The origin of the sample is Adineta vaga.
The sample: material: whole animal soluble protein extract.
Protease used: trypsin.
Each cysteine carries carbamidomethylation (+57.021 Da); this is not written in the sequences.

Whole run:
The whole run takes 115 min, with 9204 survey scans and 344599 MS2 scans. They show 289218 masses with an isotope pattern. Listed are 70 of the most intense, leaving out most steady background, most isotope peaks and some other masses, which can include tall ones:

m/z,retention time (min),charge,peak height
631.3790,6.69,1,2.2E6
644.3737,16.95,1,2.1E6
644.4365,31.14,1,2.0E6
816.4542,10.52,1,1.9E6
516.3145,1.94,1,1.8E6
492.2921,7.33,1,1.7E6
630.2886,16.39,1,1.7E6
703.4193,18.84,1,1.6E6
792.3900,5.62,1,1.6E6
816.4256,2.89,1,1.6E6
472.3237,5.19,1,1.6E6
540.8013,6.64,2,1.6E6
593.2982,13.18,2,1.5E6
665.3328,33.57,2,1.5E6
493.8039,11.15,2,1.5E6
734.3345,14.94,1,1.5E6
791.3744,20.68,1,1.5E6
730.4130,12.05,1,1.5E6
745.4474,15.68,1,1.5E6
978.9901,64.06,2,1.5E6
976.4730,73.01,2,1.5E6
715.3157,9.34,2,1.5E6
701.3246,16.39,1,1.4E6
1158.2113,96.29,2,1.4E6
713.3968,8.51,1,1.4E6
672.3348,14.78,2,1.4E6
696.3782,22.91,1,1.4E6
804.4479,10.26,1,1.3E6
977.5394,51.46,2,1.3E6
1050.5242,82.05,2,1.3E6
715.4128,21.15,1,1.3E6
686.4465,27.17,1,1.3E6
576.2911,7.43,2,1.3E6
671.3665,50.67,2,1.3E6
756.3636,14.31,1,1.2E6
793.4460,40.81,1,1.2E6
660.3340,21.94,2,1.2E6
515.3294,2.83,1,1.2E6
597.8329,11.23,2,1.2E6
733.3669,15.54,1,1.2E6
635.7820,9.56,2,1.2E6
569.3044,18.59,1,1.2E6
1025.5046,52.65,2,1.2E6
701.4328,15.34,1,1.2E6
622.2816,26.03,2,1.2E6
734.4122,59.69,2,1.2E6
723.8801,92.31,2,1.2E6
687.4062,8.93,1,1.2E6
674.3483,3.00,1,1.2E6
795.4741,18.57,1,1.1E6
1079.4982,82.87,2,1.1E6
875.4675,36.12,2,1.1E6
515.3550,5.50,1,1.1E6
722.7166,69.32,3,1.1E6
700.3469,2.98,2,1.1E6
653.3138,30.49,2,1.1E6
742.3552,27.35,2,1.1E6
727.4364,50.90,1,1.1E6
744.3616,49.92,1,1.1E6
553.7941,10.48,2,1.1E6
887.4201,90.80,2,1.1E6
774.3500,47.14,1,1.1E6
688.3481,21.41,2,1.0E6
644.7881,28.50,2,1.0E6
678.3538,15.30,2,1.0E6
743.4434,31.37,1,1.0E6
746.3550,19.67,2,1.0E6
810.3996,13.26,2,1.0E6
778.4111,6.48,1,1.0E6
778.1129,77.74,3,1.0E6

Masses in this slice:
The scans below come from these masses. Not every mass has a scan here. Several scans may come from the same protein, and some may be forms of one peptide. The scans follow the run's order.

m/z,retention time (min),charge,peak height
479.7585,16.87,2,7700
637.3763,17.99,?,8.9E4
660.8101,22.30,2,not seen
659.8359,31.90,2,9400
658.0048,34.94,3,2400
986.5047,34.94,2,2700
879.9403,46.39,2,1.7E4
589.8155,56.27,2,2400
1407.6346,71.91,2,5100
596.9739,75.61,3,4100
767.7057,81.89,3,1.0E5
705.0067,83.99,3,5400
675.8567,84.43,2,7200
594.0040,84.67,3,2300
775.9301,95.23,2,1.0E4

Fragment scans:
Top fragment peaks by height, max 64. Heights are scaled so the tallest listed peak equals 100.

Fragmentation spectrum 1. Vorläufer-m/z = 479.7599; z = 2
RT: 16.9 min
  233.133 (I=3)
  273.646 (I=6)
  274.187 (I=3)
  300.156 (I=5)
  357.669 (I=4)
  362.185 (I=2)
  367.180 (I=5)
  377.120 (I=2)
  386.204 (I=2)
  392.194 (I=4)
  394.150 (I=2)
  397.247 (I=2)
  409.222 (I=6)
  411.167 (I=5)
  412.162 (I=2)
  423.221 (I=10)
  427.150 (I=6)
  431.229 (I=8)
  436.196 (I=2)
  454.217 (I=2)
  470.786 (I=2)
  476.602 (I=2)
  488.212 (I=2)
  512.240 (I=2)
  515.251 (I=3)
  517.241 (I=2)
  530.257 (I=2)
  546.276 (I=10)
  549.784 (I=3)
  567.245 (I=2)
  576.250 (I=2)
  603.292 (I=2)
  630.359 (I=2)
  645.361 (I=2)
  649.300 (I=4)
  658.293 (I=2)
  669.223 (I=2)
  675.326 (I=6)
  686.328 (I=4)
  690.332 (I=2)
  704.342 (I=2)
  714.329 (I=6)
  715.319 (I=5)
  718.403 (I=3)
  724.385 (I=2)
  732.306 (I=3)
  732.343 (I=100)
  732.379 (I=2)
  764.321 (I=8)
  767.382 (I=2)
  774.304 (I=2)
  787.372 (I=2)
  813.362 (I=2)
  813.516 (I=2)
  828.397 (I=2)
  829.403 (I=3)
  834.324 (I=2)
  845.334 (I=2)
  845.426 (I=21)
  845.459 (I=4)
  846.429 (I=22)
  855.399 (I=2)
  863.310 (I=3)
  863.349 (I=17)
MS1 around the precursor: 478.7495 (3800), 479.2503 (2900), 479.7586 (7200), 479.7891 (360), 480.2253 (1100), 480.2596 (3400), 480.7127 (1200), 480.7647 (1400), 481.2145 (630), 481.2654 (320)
Explained peaks: 409.222 (y3 +SFR), 546.276 (y4 +H), 273.646 (y4^2), 675.326 (y5 +E), 732.343 (y6 +G), 845.426 (y7 +I), 423.221 (y7^2), 392.194 (y3-NH3), 658.293 (y5-NH3), 714.329 (y6-H2O), 715.319 (y6-NH3), 357.669 (y6-H2O^2), 828.397 (y7-NH3), 300.156 (internal IGE), 411.167 (internal GEHS), 846.429 (y7 M+1)
ID: IIGEHSFR
Assignment confidence: 90%
From: Protein kinase C (QVE165_LOCUS34875, A0A815IJG1, Adineta steineri)

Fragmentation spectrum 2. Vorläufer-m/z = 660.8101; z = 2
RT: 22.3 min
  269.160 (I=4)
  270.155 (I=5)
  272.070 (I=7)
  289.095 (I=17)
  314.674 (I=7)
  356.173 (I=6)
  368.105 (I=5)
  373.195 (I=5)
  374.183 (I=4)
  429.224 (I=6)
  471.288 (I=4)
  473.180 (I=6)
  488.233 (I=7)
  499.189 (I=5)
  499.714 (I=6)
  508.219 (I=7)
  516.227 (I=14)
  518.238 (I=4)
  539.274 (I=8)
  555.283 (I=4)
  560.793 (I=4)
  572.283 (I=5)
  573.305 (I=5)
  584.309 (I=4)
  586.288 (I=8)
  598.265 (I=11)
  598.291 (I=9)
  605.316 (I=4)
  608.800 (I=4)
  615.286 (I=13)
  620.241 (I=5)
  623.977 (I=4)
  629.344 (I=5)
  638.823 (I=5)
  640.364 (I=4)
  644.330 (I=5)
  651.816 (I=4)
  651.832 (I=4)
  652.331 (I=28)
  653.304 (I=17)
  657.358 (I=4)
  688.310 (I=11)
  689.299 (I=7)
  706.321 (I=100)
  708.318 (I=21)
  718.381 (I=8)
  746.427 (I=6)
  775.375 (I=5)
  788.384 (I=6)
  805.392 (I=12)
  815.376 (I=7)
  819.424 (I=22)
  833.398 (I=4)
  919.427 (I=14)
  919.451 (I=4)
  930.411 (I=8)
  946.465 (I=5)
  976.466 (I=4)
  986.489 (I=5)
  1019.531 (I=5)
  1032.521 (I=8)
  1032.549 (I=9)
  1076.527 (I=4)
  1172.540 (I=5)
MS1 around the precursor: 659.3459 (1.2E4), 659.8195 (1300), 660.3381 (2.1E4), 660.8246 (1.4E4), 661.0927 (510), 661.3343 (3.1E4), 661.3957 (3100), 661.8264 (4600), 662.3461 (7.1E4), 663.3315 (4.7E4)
Explained peaks: 508.219 (y4), 706.321 (y6 +PT), 805.392 (y7 +V), 919.427 (y8 +N), 1032.521 (y9 +L), 289.095 (b2 +CQ), 516.227 (b4 +LN), 615.286 (b5 +V), 688.310 (y6-H2O), 689.299 (y6-NH3), 572.283 (y10-NH3^2), 272.070 (b2-NH3), 499.189 (b4-NH3), 598.265 (b5-NH3), 374.183 (a3), 488.233 (a4), 473.180 (internal PTNC)
ID: CQLNVPTNCSK
Assignment confidence: 99%
From: Protein kinase C (QVE165_LOCUS34875, A0A815IJG1, Adineta steineri)

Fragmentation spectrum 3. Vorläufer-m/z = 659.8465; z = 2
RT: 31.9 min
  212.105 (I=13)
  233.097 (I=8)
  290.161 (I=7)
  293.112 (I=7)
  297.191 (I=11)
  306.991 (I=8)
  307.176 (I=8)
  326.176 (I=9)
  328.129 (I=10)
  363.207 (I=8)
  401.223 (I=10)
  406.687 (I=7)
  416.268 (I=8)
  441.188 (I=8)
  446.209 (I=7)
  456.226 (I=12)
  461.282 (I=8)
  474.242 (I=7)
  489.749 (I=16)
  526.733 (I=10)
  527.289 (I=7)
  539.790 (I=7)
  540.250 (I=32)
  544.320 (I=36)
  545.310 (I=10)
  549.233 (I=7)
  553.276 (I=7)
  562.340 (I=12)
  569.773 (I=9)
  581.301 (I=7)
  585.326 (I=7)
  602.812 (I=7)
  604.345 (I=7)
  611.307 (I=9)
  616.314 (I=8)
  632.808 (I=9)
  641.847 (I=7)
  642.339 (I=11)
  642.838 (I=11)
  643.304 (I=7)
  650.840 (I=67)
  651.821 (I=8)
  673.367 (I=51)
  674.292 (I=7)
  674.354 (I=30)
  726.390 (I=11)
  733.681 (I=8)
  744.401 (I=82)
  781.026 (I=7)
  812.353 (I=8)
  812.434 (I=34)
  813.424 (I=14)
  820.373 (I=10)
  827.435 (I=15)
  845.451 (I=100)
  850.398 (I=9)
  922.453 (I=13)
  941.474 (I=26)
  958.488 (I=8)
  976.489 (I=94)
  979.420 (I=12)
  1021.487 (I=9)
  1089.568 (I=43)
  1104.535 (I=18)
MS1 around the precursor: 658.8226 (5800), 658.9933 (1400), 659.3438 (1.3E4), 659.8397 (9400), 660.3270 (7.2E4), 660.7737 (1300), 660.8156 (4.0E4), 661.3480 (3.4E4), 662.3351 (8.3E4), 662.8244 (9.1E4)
Explained peaks: 416.268 (y3 +QIR), 544.320 (y4 +Q), 673.367 (y5 +E), 744.401 (y6 +A), 845.451 (y7 +T), 976.489 (y8 +M), 1089.568 (y9 +I), 474.242 (b4), 527.289 (y4-NH3), 726.390 (y6-H2O), 827.435 (y7-H2O), 958.488 (y8-H2O), 212.105 (b2-H2O), 326.176 (b3-NH3), 456.226 (b4-H2O), 650.840 (p-H2O^2), 233.097 (internal MT)
ID: QTIMTAEQQIR
Assignment confidence: 99%
From: Tektin (EDS130_LOCUS2615, A0A813PQ03, Adineta ricciae)

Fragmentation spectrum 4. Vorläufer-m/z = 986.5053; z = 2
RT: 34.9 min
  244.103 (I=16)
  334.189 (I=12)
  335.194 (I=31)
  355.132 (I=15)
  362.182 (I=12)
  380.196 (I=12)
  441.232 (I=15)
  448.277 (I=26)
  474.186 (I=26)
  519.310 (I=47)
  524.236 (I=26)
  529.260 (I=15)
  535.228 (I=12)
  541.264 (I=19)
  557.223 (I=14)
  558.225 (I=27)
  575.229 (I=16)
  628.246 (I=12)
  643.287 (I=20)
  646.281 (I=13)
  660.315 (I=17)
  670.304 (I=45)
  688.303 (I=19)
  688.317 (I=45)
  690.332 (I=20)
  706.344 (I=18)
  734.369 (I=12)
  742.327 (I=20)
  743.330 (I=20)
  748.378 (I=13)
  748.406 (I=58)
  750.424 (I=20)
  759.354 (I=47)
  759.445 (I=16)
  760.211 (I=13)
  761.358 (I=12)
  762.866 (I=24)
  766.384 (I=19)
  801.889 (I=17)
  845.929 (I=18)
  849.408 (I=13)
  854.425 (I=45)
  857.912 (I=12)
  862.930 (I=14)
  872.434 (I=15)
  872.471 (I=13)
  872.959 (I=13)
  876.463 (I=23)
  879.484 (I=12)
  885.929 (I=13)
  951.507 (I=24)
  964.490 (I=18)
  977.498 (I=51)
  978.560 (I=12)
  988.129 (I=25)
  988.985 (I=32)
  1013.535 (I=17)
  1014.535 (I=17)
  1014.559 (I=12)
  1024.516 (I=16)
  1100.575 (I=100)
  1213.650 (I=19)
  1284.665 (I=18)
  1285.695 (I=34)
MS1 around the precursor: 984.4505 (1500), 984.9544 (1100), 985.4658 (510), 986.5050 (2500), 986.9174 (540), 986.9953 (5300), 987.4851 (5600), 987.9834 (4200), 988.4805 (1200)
Explained peaks: 335.194 (y3 +STK), 448.277 (y4 +L), 519.310 (y5 +A), 748.406 (y7 +TQ), 876.463 (y8 +Q), 1013.535 (y9 +H), 1100.575 (y10 +S), 1213.650 (y11 +L), 474.186 (b4), 575.229 (b5 +T), 688.317 (b6 +L), 759.354 (b7 +A), 872.434 (b8 +L), 762.866 (b14^2), 862.930 (b16^2 +LS), 557.223 (b5-H2O), 670.304 (b6-H2O), 742.327 (b7-NH3), 854.425 (b8-H2O), 660.315 (a6), 977.498 (p-H2O^2), 1014.535 (y9 M+1)
ID: TENETLALSHQTQALSTK
Assignment confidence: 99%
From: Tektin (EDS130_LOCUS2615, A0A813PQ03, Adineta ricciae)

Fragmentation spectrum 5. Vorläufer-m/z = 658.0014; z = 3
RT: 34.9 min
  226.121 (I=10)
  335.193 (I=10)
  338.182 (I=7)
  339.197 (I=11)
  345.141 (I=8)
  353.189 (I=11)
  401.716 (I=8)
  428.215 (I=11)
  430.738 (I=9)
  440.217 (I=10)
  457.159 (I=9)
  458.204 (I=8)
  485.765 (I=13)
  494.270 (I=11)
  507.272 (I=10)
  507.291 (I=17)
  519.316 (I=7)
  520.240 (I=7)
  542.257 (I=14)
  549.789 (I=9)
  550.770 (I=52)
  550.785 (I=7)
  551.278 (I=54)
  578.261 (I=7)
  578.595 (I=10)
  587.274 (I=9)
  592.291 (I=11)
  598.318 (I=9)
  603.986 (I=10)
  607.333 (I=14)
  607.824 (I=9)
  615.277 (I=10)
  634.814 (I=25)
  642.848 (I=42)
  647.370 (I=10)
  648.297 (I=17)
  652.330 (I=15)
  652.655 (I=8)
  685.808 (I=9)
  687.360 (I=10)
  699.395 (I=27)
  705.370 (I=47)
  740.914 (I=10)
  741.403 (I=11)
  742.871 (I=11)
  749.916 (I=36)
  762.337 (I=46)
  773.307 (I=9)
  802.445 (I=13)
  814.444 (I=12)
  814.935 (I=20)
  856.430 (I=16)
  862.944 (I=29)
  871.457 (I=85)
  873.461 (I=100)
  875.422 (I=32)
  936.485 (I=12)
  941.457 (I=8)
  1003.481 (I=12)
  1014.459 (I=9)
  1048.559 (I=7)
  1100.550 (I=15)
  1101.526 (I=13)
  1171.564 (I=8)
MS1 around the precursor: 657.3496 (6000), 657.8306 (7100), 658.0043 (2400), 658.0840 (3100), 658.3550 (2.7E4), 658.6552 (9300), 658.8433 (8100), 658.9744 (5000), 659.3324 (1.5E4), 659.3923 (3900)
The same neutral mass as scan 4, at another charge and at about the same time. Shared peaks include that scan's y3, y5 and y10.
Explained peaks: 335.193 (y3 +STK), 519.316 (y5 +AL), 647.370 (y6 +Q), 507.272 (y9^2 +HQT), 1100.550 (y10 +S), 550.785 (y10^2), 607.333 (y11^2 +L), 642.848 (y12^2 +A), 699.395 (y13^2 +L), 749.916 (y14^2 +T), 814.444 (y15^2 +E), 871.457 (y16^2 +N), 345.141 (b3 +TEN), 598.318 (y11-H2O^2), 740.914 (y14-H2O^2), 741.403 (y14-NH3^2), 862.944 (y16-NH3^2), 457.159 (b4-NH3), 941.457 (b9-H2O), 652.330 (p-NH3^3), 338.182 (internal LSH)
ID: TENETLALSHQTQALSTK
Assignment confidence: 99%
From: Tektin (EDS130_LOCUS2615, A0A813PQ03, Adineta ricciae)

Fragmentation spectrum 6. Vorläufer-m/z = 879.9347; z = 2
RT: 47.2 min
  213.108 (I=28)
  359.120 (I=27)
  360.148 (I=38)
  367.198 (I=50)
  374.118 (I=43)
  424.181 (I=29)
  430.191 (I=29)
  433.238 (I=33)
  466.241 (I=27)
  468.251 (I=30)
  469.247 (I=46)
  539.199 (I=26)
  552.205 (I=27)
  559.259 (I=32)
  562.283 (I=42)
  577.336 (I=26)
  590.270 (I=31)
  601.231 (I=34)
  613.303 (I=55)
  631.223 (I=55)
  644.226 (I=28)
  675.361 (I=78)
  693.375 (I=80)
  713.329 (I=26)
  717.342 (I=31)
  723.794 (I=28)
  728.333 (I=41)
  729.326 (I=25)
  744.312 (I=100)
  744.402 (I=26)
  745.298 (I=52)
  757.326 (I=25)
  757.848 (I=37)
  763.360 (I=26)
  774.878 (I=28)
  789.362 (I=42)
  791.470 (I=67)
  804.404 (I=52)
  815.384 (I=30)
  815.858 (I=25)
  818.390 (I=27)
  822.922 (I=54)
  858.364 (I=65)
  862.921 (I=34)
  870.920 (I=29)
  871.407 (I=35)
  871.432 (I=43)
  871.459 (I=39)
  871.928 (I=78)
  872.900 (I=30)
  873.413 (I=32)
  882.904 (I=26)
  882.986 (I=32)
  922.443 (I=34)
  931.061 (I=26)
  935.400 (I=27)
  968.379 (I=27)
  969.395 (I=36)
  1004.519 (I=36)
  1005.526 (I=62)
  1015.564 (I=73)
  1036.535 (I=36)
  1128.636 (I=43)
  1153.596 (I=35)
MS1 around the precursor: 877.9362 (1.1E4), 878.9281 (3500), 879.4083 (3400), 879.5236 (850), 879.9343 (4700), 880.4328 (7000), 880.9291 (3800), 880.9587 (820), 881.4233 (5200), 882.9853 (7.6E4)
Explained peaks: 367.198 (y3 +GYK), 468.251 (y4 +T), 791.470 (y7 +PLI), 1015.564 (y9 +HS), 1128.636 (y10 +I), 693.375 (y12^2 +QE), 374.118 (b3 +DEE), 631.223 (b5 +QE), 744.312 (b6 +I), 968.379 (b8 +HS), 870.920 (p-H2O^2), 871.407 (p-NH3^2)
ID: DEEQEIHSPLITGYK
Assignment confidence: 90%
From: Neuroendocrine protein 7B2 (EDS130_LOCUS17707, A0A814SBU2, Adineta ricciae)

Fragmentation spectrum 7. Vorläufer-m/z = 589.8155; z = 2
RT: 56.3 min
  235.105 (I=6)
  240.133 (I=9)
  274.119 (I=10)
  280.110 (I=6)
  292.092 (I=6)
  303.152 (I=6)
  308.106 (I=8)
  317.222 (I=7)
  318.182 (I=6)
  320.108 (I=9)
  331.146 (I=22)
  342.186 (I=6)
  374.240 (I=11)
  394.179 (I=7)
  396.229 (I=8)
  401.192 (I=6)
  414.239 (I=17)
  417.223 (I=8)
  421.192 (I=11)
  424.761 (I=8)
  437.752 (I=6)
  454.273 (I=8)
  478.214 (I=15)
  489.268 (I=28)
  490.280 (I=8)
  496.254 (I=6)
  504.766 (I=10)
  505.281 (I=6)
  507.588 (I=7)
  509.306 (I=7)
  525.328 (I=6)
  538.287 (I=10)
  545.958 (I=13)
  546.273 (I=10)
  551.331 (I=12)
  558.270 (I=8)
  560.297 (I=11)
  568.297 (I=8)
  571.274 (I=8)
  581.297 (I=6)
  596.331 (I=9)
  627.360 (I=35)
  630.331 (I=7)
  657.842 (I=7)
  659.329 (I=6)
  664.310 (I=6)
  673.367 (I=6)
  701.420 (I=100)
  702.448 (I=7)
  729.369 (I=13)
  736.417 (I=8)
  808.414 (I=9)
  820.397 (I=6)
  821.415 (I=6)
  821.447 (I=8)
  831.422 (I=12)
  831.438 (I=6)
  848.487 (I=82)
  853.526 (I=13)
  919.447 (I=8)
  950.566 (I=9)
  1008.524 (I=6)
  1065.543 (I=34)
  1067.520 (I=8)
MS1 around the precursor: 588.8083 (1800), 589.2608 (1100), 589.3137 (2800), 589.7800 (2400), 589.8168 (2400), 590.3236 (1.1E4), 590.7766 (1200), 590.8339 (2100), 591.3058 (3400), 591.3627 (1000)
Explained peaks: 317.222 (y3 +GIK), 374.240 (y4 +G), 489.268 (y5 +D), 701.420 (y7 +LV), 848.487 (y8 +F), 1008.524 (y9 +C), 504.766 (y9^2), 1065.543 (y10 +G), 331.146 (b3 +LGC), 478.214 (b4 +F), 919.447 (b9), 496.254 (y9-NH3^2), 303.152 (a3), 581.297 (p-NH3^2), 308.106 (internal CF), 421.192 (internal CFL)
ID: LGCFLVDGGIK
Assignment confidence: 99%
From: Glycosyl transferase family 25 domain-containing protein (EDS130_LOCUS4503, A0A813SCD8, Adineta ricciae)

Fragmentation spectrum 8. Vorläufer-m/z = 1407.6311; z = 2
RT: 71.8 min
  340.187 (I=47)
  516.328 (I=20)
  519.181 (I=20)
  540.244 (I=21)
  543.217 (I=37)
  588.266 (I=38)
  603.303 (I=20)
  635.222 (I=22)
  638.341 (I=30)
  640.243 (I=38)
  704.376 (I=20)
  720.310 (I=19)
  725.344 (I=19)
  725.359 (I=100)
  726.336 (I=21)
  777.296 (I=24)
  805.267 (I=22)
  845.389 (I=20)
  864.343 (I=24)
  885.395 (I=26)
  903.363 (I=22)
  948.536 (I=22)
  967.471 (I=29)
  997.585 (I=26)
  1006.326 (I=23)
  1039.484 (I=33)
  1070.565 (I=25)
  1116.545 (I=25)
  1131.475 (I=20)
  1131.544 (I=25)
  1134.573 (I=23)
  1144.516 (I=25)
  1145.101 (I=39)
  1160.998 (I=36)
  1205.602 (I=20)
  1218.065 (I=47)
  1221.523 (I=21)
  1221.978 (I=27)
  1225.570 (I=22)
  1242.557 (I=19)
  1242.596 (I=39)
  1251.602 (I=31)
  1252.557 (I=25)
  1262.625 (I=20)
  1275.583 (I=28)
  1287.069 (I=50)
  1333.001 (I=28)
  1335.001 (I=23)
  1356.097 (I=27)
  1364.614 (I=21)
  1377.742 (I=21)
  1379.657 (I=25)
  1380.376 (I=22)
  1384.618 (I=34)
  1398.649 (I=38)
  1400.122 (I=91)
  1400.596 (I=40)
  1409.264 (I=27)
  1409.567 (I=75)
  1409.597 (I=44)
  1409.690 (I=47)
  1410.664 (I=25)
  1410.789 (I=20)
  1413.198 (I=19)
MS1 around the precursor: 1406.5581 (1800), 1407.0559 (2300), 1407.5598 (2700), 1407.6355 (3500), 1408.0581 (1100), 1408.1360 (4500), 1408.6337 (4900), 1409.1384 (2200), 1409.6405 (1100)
Explained peaks: nothing assigned
ID: not identified

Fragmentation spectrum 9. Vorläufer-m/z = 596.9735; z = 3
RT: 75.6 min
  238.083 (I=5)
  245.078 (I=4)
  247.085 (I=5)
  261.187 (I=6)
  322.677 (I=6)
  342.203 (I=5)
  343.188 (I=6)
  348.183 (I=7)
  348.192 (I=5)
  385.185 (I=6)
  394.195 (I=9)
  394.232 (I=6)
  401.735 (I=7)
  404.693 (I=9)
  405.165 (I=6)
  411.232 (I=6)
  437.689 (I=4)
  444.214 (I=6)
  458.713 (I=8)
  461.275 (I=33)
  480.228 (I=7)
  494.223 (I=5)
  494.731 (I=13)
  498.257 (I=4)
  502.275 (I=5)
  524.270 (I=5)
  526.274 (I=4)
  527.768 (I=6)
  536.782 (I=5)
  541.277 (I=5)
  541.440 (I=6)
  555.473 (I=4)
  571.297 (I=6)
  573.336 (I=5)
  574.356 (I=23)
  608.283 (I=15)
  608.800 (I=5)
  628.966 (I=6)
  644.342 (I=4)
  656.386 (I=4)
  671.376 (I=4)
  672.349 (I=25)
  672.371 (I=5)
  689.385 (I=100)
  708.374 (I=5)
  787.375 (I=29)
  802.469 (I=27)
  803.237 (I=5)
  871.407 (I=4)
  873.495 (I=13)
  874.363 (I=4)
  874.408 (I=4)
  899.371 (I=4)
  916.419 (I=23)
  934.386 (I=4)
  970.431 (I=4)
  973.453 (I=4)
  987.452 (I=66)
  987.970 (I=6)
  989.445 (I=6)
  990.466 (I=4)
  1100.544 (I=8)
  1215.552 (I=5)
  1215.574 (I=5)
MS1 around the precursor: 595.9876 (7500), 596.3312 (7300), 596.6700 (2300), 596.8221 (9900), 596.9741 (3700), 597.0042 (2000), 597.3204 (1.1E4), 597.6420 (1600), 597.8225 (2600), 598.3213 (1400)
Explained peaks: 348.192 (y3 +SNK), 461.275 (y4 +I), 574.356 (y5 +L), 689.385 (y6 +D), 802.469 (y7 +I), 401.735 (y7^2), 873.495 (y8 +A), 343.188 (b2 +WR), 571.297 (b4 +DI), 672.349 (b5 +T), 787.375 (b6 +D), 394.195 (b6^2), 916.419 (b7 +E), 458.713 (b7^2), 987.452 (b8 +A), 494.223 (b8^2), 1100.544 (b9 +I), 1215.574 (b10 +D), 608.283 (b10^2), 671.376 (y6-H2O), 385.185 (b6-H2O^2), 970.431 (b8-NH3), 245.078 (internal DE), 342.203 (internal IDL)
ID: WRDITDEAIDLISNK
Assignment confidence: 99%
From: Protein kinase C (QVE165_LOCUS34875, A0A815IJG1, Adineta steineri)

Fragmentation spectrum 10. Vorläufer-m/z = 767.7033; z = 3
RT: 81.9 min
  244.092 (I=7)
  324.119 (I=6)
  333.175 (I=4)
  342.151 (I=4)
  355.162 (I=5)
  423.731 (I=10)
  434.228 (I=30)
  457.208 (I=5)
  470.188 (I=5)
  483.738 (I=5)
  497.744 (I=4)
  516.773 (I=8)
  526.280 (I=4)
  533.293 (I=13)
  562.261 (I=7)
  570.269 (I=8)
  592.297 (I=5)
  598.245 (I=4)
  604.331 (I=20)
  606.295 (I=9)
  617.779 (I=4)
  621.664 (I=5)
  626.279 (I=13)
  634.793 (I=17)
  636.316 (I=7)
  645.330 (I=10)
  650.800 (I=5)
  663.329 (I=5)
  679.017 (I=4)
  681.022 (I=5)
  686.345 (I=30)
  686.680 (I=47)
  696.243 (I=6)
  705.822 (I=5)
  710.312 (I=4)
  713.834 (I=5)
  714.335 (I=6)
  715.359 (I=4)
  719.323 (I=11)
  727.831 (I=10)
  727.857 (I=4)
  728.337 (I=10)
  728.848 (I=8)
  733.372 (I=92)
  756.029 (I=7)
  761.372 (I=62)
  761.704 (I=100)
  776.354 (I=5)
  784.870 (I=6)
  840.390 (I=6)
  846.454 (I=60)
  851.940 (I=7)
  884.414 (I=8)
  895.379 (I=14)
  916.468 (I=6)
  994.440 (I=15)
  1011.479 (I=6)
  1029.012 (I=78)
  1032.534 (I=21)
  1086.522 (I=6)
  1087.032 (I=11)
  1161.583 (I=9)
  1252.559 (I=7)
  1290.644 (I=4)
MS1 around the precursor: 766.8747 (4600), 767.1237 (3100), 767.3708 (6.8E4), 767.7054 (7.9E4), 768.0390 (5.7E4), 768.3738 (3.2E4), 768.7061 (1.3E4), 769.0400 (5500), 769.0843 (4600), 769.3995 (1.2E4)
Explained peaks: 333.175 (y3 +GEK), 434.228 (y4 +T), 533.293 (y5 +V), 604.331 (y6 +A), 733.372 (y7 +E), 846.454 (y8 +I), 423.731 (y8^2), 1032.534 (y9 +W), 516.773 (y9^2), 1161.583 (y10 +E), 645.330 (y11^2 +Q), 916.468 (y16^2), 686.680 (y18^3 +PE), 1087.032 (y19^2 +D), 244.092 (b2 +QD), 470.188 (b4 +PE), 598.245 (b5 +Q), 728.337 (b12^2), 784.870 (b13^2 +I), 715.359 (y7-H2O), 636.316 (y11-H2O^2), 324.119 (b3-NH3), 994.440 (b9-H2O), 562.261 (b10-NH3^2), 1252.559 (b11-NH3), 626.279 (b11-H2O^2), 719.323 (b12-H2O^2), 776.354 (b13-NH3^2), 840.390 (b14-H2O^2), 761.704 (p-H2O^3), 355.162 (internal PEQ)
ID: QDPEQQKASQEWIEAVTGEK
Assignment confidence: 99%
From: Calponin-homology (CH) domain-containing protein (JYZ213_LOCUS26269, A0A814VNS0, Adineta steineri)

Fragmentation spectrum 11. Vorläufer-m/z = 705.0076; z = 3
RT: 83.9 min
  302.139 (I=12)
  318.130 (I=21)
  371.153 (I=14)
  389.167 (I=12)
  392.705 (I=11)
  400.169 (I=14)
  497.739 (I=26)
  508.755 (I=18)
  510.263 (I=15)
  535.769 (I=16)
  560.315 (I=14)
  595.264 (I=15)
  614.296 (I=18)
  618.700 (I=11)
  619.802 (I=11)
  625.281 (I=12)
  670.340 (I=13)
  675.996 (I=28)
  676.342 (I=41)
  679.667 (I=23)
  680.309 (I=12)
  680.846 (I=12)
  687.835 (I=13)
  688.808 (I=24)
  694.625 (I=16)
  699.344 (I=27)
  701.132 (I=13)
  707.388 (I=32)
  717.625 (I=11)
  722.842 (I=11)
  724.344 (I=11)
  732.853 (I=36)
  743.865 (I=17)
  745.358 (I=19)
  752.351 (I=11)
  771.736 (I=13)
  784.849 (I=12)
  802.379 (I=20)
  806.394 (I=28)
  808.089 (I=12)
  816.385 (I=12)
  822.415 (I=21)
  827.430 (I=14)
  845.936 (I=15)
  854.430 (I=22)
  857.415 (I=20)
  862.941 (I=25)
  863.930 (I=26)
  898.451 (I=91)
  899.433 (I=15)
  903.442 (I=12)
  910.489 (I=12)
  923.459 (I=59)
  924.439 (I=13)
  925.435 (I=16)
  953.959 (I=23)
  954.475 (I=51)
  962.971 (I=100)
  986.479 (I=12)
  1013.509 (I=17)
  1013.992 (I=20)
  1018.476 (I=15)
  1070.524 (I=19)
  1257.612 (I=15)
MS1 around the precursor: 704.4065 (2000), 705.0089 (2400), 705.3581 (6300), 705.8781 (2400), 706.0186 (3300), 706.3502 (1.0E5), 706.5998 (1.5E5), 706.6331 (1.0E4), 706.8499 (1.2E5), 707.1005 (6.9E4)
Explained peaks: 560.315 (y4), 707.388 (y5 +F), 822.415 (y6 +D), 923.459 (y7 +T), 1070.524 (y8 +F), 535.769 (y8^2), 732.853 (y11^2 +HAW), 806.394 (y12^2 +F), 862.941 (y13^2 +L), 898.451 (y14^2 +A), 962.971 (y15^2 +E), 1013.509 (y16^2 +T), 675.996 (y16^3), 318.130 (b3 +STE), 389.167 (b4 +A), 857.415 (b8), 619.802 (y9-H2O^2), 724.344 (y11-NH3^2), 854.430 (y13-NH3^2), 953.959 (y15-H2O^2), 954.475 (y15-NH3^2), 371.153 (b4-H2O), 699.344 (p-NH3^3)
ID: STEALFHAWFTDFHLYK
Assignment confidence: 99%
From: Protein kinase C (QVE165_LOCUS34875, A0A815IJG1, Adineta steineri)

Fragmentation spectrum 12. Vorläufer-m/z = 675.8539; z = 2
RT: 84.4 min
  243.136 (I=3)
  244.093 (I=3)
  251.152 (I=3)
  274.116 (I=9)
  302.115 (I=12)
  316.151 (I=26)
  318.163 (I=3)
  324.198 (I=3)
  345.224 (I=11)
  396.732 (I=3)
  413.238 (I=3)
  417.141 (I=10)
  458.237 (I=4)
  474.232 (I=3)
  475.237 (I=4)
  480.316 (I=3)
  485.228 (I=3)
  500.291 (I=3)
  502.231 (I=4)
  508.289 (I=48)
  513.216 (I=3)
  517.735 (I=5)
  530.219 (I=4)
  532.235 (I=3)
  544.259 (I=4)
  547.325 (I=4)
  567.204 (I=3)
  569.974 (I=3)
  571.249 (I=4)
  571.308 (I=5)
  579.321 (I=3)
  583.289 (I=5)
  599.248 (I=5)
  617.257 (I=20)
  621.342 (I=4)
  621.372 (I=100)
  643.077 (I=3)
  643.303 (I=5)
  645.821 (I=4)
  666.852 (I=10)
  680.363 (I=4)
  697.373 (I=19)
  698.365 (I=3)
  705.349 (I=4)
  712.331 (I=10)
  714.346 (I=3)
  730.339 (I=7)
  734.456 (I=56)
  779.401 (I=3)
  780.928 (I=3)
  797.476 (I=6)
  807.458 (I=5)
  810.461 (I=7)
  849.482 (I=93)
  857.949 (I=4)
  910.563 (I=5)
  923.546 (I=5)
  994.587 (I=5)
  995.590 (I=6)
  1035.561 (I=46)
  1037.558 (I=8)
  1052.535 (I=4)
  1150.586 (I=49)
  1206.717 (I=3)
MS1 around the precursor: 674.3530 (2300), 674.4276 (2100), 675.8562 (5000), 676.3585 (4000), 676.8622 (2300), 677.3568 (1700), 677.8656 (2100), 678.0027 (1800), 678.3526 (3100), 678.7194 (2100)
Explained peaks: 345.224 (y3 +LGR), 508.289 (y4 +Y), 621.372 (y5 +I), 734.456 (y6 +I), 849.482 (y7 +D), 1035.561 (y8 +W), 1150.586 (y9 +D), 316.151 (b3 +SLD), 502.231 (b4 +W), 617.257 (b5 +D), 730.339 (b6 +I), 599.248 (b5-H2O), 712.331 (b6-H2O), 474.232 (a4), 666.852 (p-H2O^2), 274.116 (internal DW-CO), 302.115 (internal DW), 417.141 (internal DWD)
ID: SLDWDIIYLGR
Assignment confidence: 99%
From: Glycosyl transferase family 25 domain-containing protein (EDS130_LOCUS4503, A0A813SCD8, Adineta ricciae)

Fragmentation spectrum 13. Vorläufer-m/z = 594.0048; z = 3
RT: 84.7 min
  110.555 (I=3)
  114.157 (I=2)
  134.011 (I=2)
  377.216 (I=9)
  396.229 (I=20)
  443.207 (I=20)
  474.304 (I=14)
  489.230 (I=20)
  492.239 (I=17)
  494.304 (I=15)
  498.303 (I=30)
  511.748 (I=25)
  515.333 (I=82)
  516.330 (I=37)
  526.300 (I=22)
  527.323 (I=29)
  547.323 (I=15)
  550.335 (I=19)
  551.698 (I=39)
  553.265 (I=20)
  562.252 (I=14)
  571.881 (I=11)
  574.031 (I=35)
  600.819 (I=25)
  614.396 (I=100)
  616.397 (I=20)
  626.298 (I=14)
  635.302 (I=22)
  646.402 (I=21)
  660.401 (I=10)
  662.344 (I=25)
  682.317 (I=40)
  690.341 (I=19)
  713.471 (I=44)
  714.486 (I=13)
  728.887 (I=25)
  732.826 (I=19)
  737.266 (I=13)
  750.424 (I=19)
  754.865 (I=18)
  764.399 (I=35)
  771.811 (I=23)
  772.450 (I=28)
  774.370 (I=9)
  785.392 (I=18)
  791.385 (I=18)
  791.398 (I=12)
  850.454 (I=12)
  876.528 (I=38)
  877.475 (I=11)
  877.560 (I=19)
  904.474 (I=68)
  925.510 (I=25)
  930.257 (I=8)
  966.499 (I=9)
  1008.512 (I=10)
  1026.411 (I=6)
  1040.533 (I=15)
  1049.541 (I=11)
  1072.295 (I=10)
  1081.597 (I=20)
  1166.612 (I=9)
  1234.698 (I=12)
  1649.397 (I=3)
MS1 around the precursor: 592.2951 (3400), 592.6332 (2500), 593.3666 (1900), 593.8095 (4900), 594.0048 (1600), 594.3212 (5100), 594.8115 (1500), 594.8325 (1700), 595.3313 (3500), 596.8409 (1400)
Explained peaks: 614.396 (y5), 713.471 (y6 +V), 876.528 (y7 +Y), 377.216 (b3 +TKF), 547.323 (b5 +GL), 662.344 (b6 +D), 791.398 (b7 +E), 904.474 (b8 +I), 1166.612 (b10 +YV), 774.370 (b7-NH3), 1049.541 (b9-H2O)
ID: TKFGLDEIYVINLVR
Assignment confidence: 99%
From: Glycosyl transferase family 25 domain-containing protein (EDS130_LOCUS4503, A0A813SCD8, Adineta ricciae)

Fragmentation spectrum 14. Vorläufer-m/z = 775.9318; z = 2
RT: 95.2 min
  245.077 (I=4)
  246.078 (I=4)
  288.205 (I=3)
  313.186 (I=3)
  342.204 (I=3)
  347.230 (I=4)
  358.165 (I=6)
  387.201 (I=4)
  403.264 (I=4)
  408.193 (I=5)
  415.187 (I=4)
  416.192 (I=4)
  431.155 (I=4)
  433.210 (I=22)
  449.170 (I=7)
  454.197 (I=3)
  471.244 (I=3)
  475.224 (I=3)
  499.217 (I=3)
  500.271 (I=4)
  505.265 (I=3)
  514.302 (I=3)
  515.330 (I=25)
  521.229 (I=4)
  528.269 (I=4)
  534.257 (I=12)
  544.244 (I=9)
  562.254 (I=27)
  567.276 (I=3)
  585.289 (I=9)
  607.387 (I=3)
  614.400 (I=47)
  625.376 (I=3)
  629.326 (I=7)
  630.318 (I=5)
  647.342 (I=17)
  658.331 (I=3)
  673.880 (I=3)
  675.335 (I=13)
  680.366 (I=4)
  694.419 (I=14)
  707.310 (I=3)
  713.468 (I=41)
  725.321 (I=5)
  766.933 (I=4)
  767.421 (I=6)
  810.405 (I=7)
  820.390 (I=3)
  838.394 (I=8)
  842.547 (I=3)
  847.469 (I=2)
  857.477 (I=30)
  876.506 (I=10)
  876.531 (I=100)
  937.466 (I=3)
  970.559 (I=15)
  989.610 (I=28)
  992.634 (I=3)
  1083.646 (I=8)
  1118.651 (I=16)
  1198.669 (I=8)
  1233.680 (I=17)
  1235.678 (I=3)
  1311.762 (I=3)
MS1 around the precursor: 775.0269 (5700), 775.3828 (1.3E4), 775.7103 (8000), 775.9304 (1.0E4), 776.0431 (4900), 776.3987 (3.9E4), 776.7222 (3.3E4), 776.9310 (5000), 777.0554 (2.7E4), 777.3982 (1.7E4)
Compared with scan 13, the neutral mass is about 229.14 Da lighter. Recurring here: scan 13's y5, y6 and y7. Moved by the same mass: scan 13's b6 to 433.210 (b4 here), b7 to 562.254 (b5 here), b8 to 675.335 (b6 here), b10 to 937.466 (b8 here).
Explained peaks: 614.400 (y5), 713.468 (y6 +V), 876.531 (y7 +Y), 989.610 (y8 +I), 1118.651 (y9 +E), 1233.680 (y10 +D), 673.880 (y11^2 +L), 433.210 (b4), 562.254 (b5 +E), 675.335 (b6 +I), 838.394 (b7 +Y), 937.466 (b8 +V), 544.244 (b5-H2O), 820.390 (b7-H2O), 534.257 (a5), 647.342 (a6), 810.405 (a7), 766.933 (p-H2O^2), 767.421 (p-NH3^2), 245.077 (internal DE), 471.244 (internal LDEI), 505.265 (internal EIYV)
ID: FGLDEIYVINLVR
Assignment confidence: 99%
From: Glycosyl transferase family 25 domain-containing protein (EDS130_LOCUS4503, A0A813SCD8, Adineta ricciae)

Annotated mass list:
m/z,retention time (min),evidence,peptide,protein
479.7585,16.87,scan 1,IIGEHSFR,Protein kinase C (A0A815IJG1)
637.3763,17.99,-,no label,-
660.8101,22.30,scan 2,CQLNVPTNCSK,Protein kinase C (A0A815IJG1)
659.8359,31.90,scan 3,QTIMTAEQQIR,Tektin (A0A813PQ03)
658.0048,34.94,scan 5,TENETLALSHQTQALSTK,Tektin (A0A813PQ03)
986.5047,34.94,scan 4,TENETLALSHQTQALSTK,Tektin (A0A813PQ03)
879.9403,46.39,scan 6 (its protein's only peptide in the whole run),DEEQEIHSPLITGYK,Neuroendocrine protein 7B2 (A0A814SBU2) (rests on one peptide)
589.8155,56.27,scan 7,LGCFLVDGGIK,Glycosyl transferase family 25 domain-containing protein (A0A813SCD8)
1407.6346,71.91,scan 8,no label,-
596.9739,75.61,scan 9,WRDITDEAIDLISNK,Protein kinase C (A0A815IJG1)
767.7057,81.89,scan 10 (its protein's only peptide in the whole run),QDPEQQKASQEWIEAVTGEK,Calponin-homology (CH) domain-containing protein (A0A814VNS0) (rests on one peptide)
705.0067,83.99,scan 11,STEALFHAWFTDFHLYK,Protein kinase C (A0A815IJG1)
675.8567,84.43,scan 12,SLDWDIIYLGR,Glycosyl transferase family 25 domain-containing protein (A0A813SCD8)
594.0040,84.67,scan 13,TKFGLDEIYVINLVR,Glycosyl transferase family 25 domain-containing protein (A0A813SCD8)
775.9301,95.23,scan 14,FGLDEIYVINLVR,Glycosyl transferase family 25 domain-containing protein (A0A813SCD8)

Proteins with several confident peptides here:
- Scans 1, 2, 9 and 11: 4 peptides of Protein kinase C (QVE165_LOCUS34875, A0A815IJG1, Adineta steineri). These scans cover residues 128-138, 576-583, 651-665 and 677-693 of its 742 residues.
- Scans 3, 4 and 5: 2 peptides of Tektin (EDS130_LOCUS2615, A0A813PQ03, Adineta ricciae). These scans cover residues 66-83 and 174-184 of its 430 residues.
- Scans 7, 12, 13 and 14: 4 peptides of Glycosyl transferase family 25 domain-containing protein (EDS130_LOCUS4503, A0A813SCD8, Adineta ricciae). These scans cover residues 208-218, 324-338 and 446-456 of its 592 residues.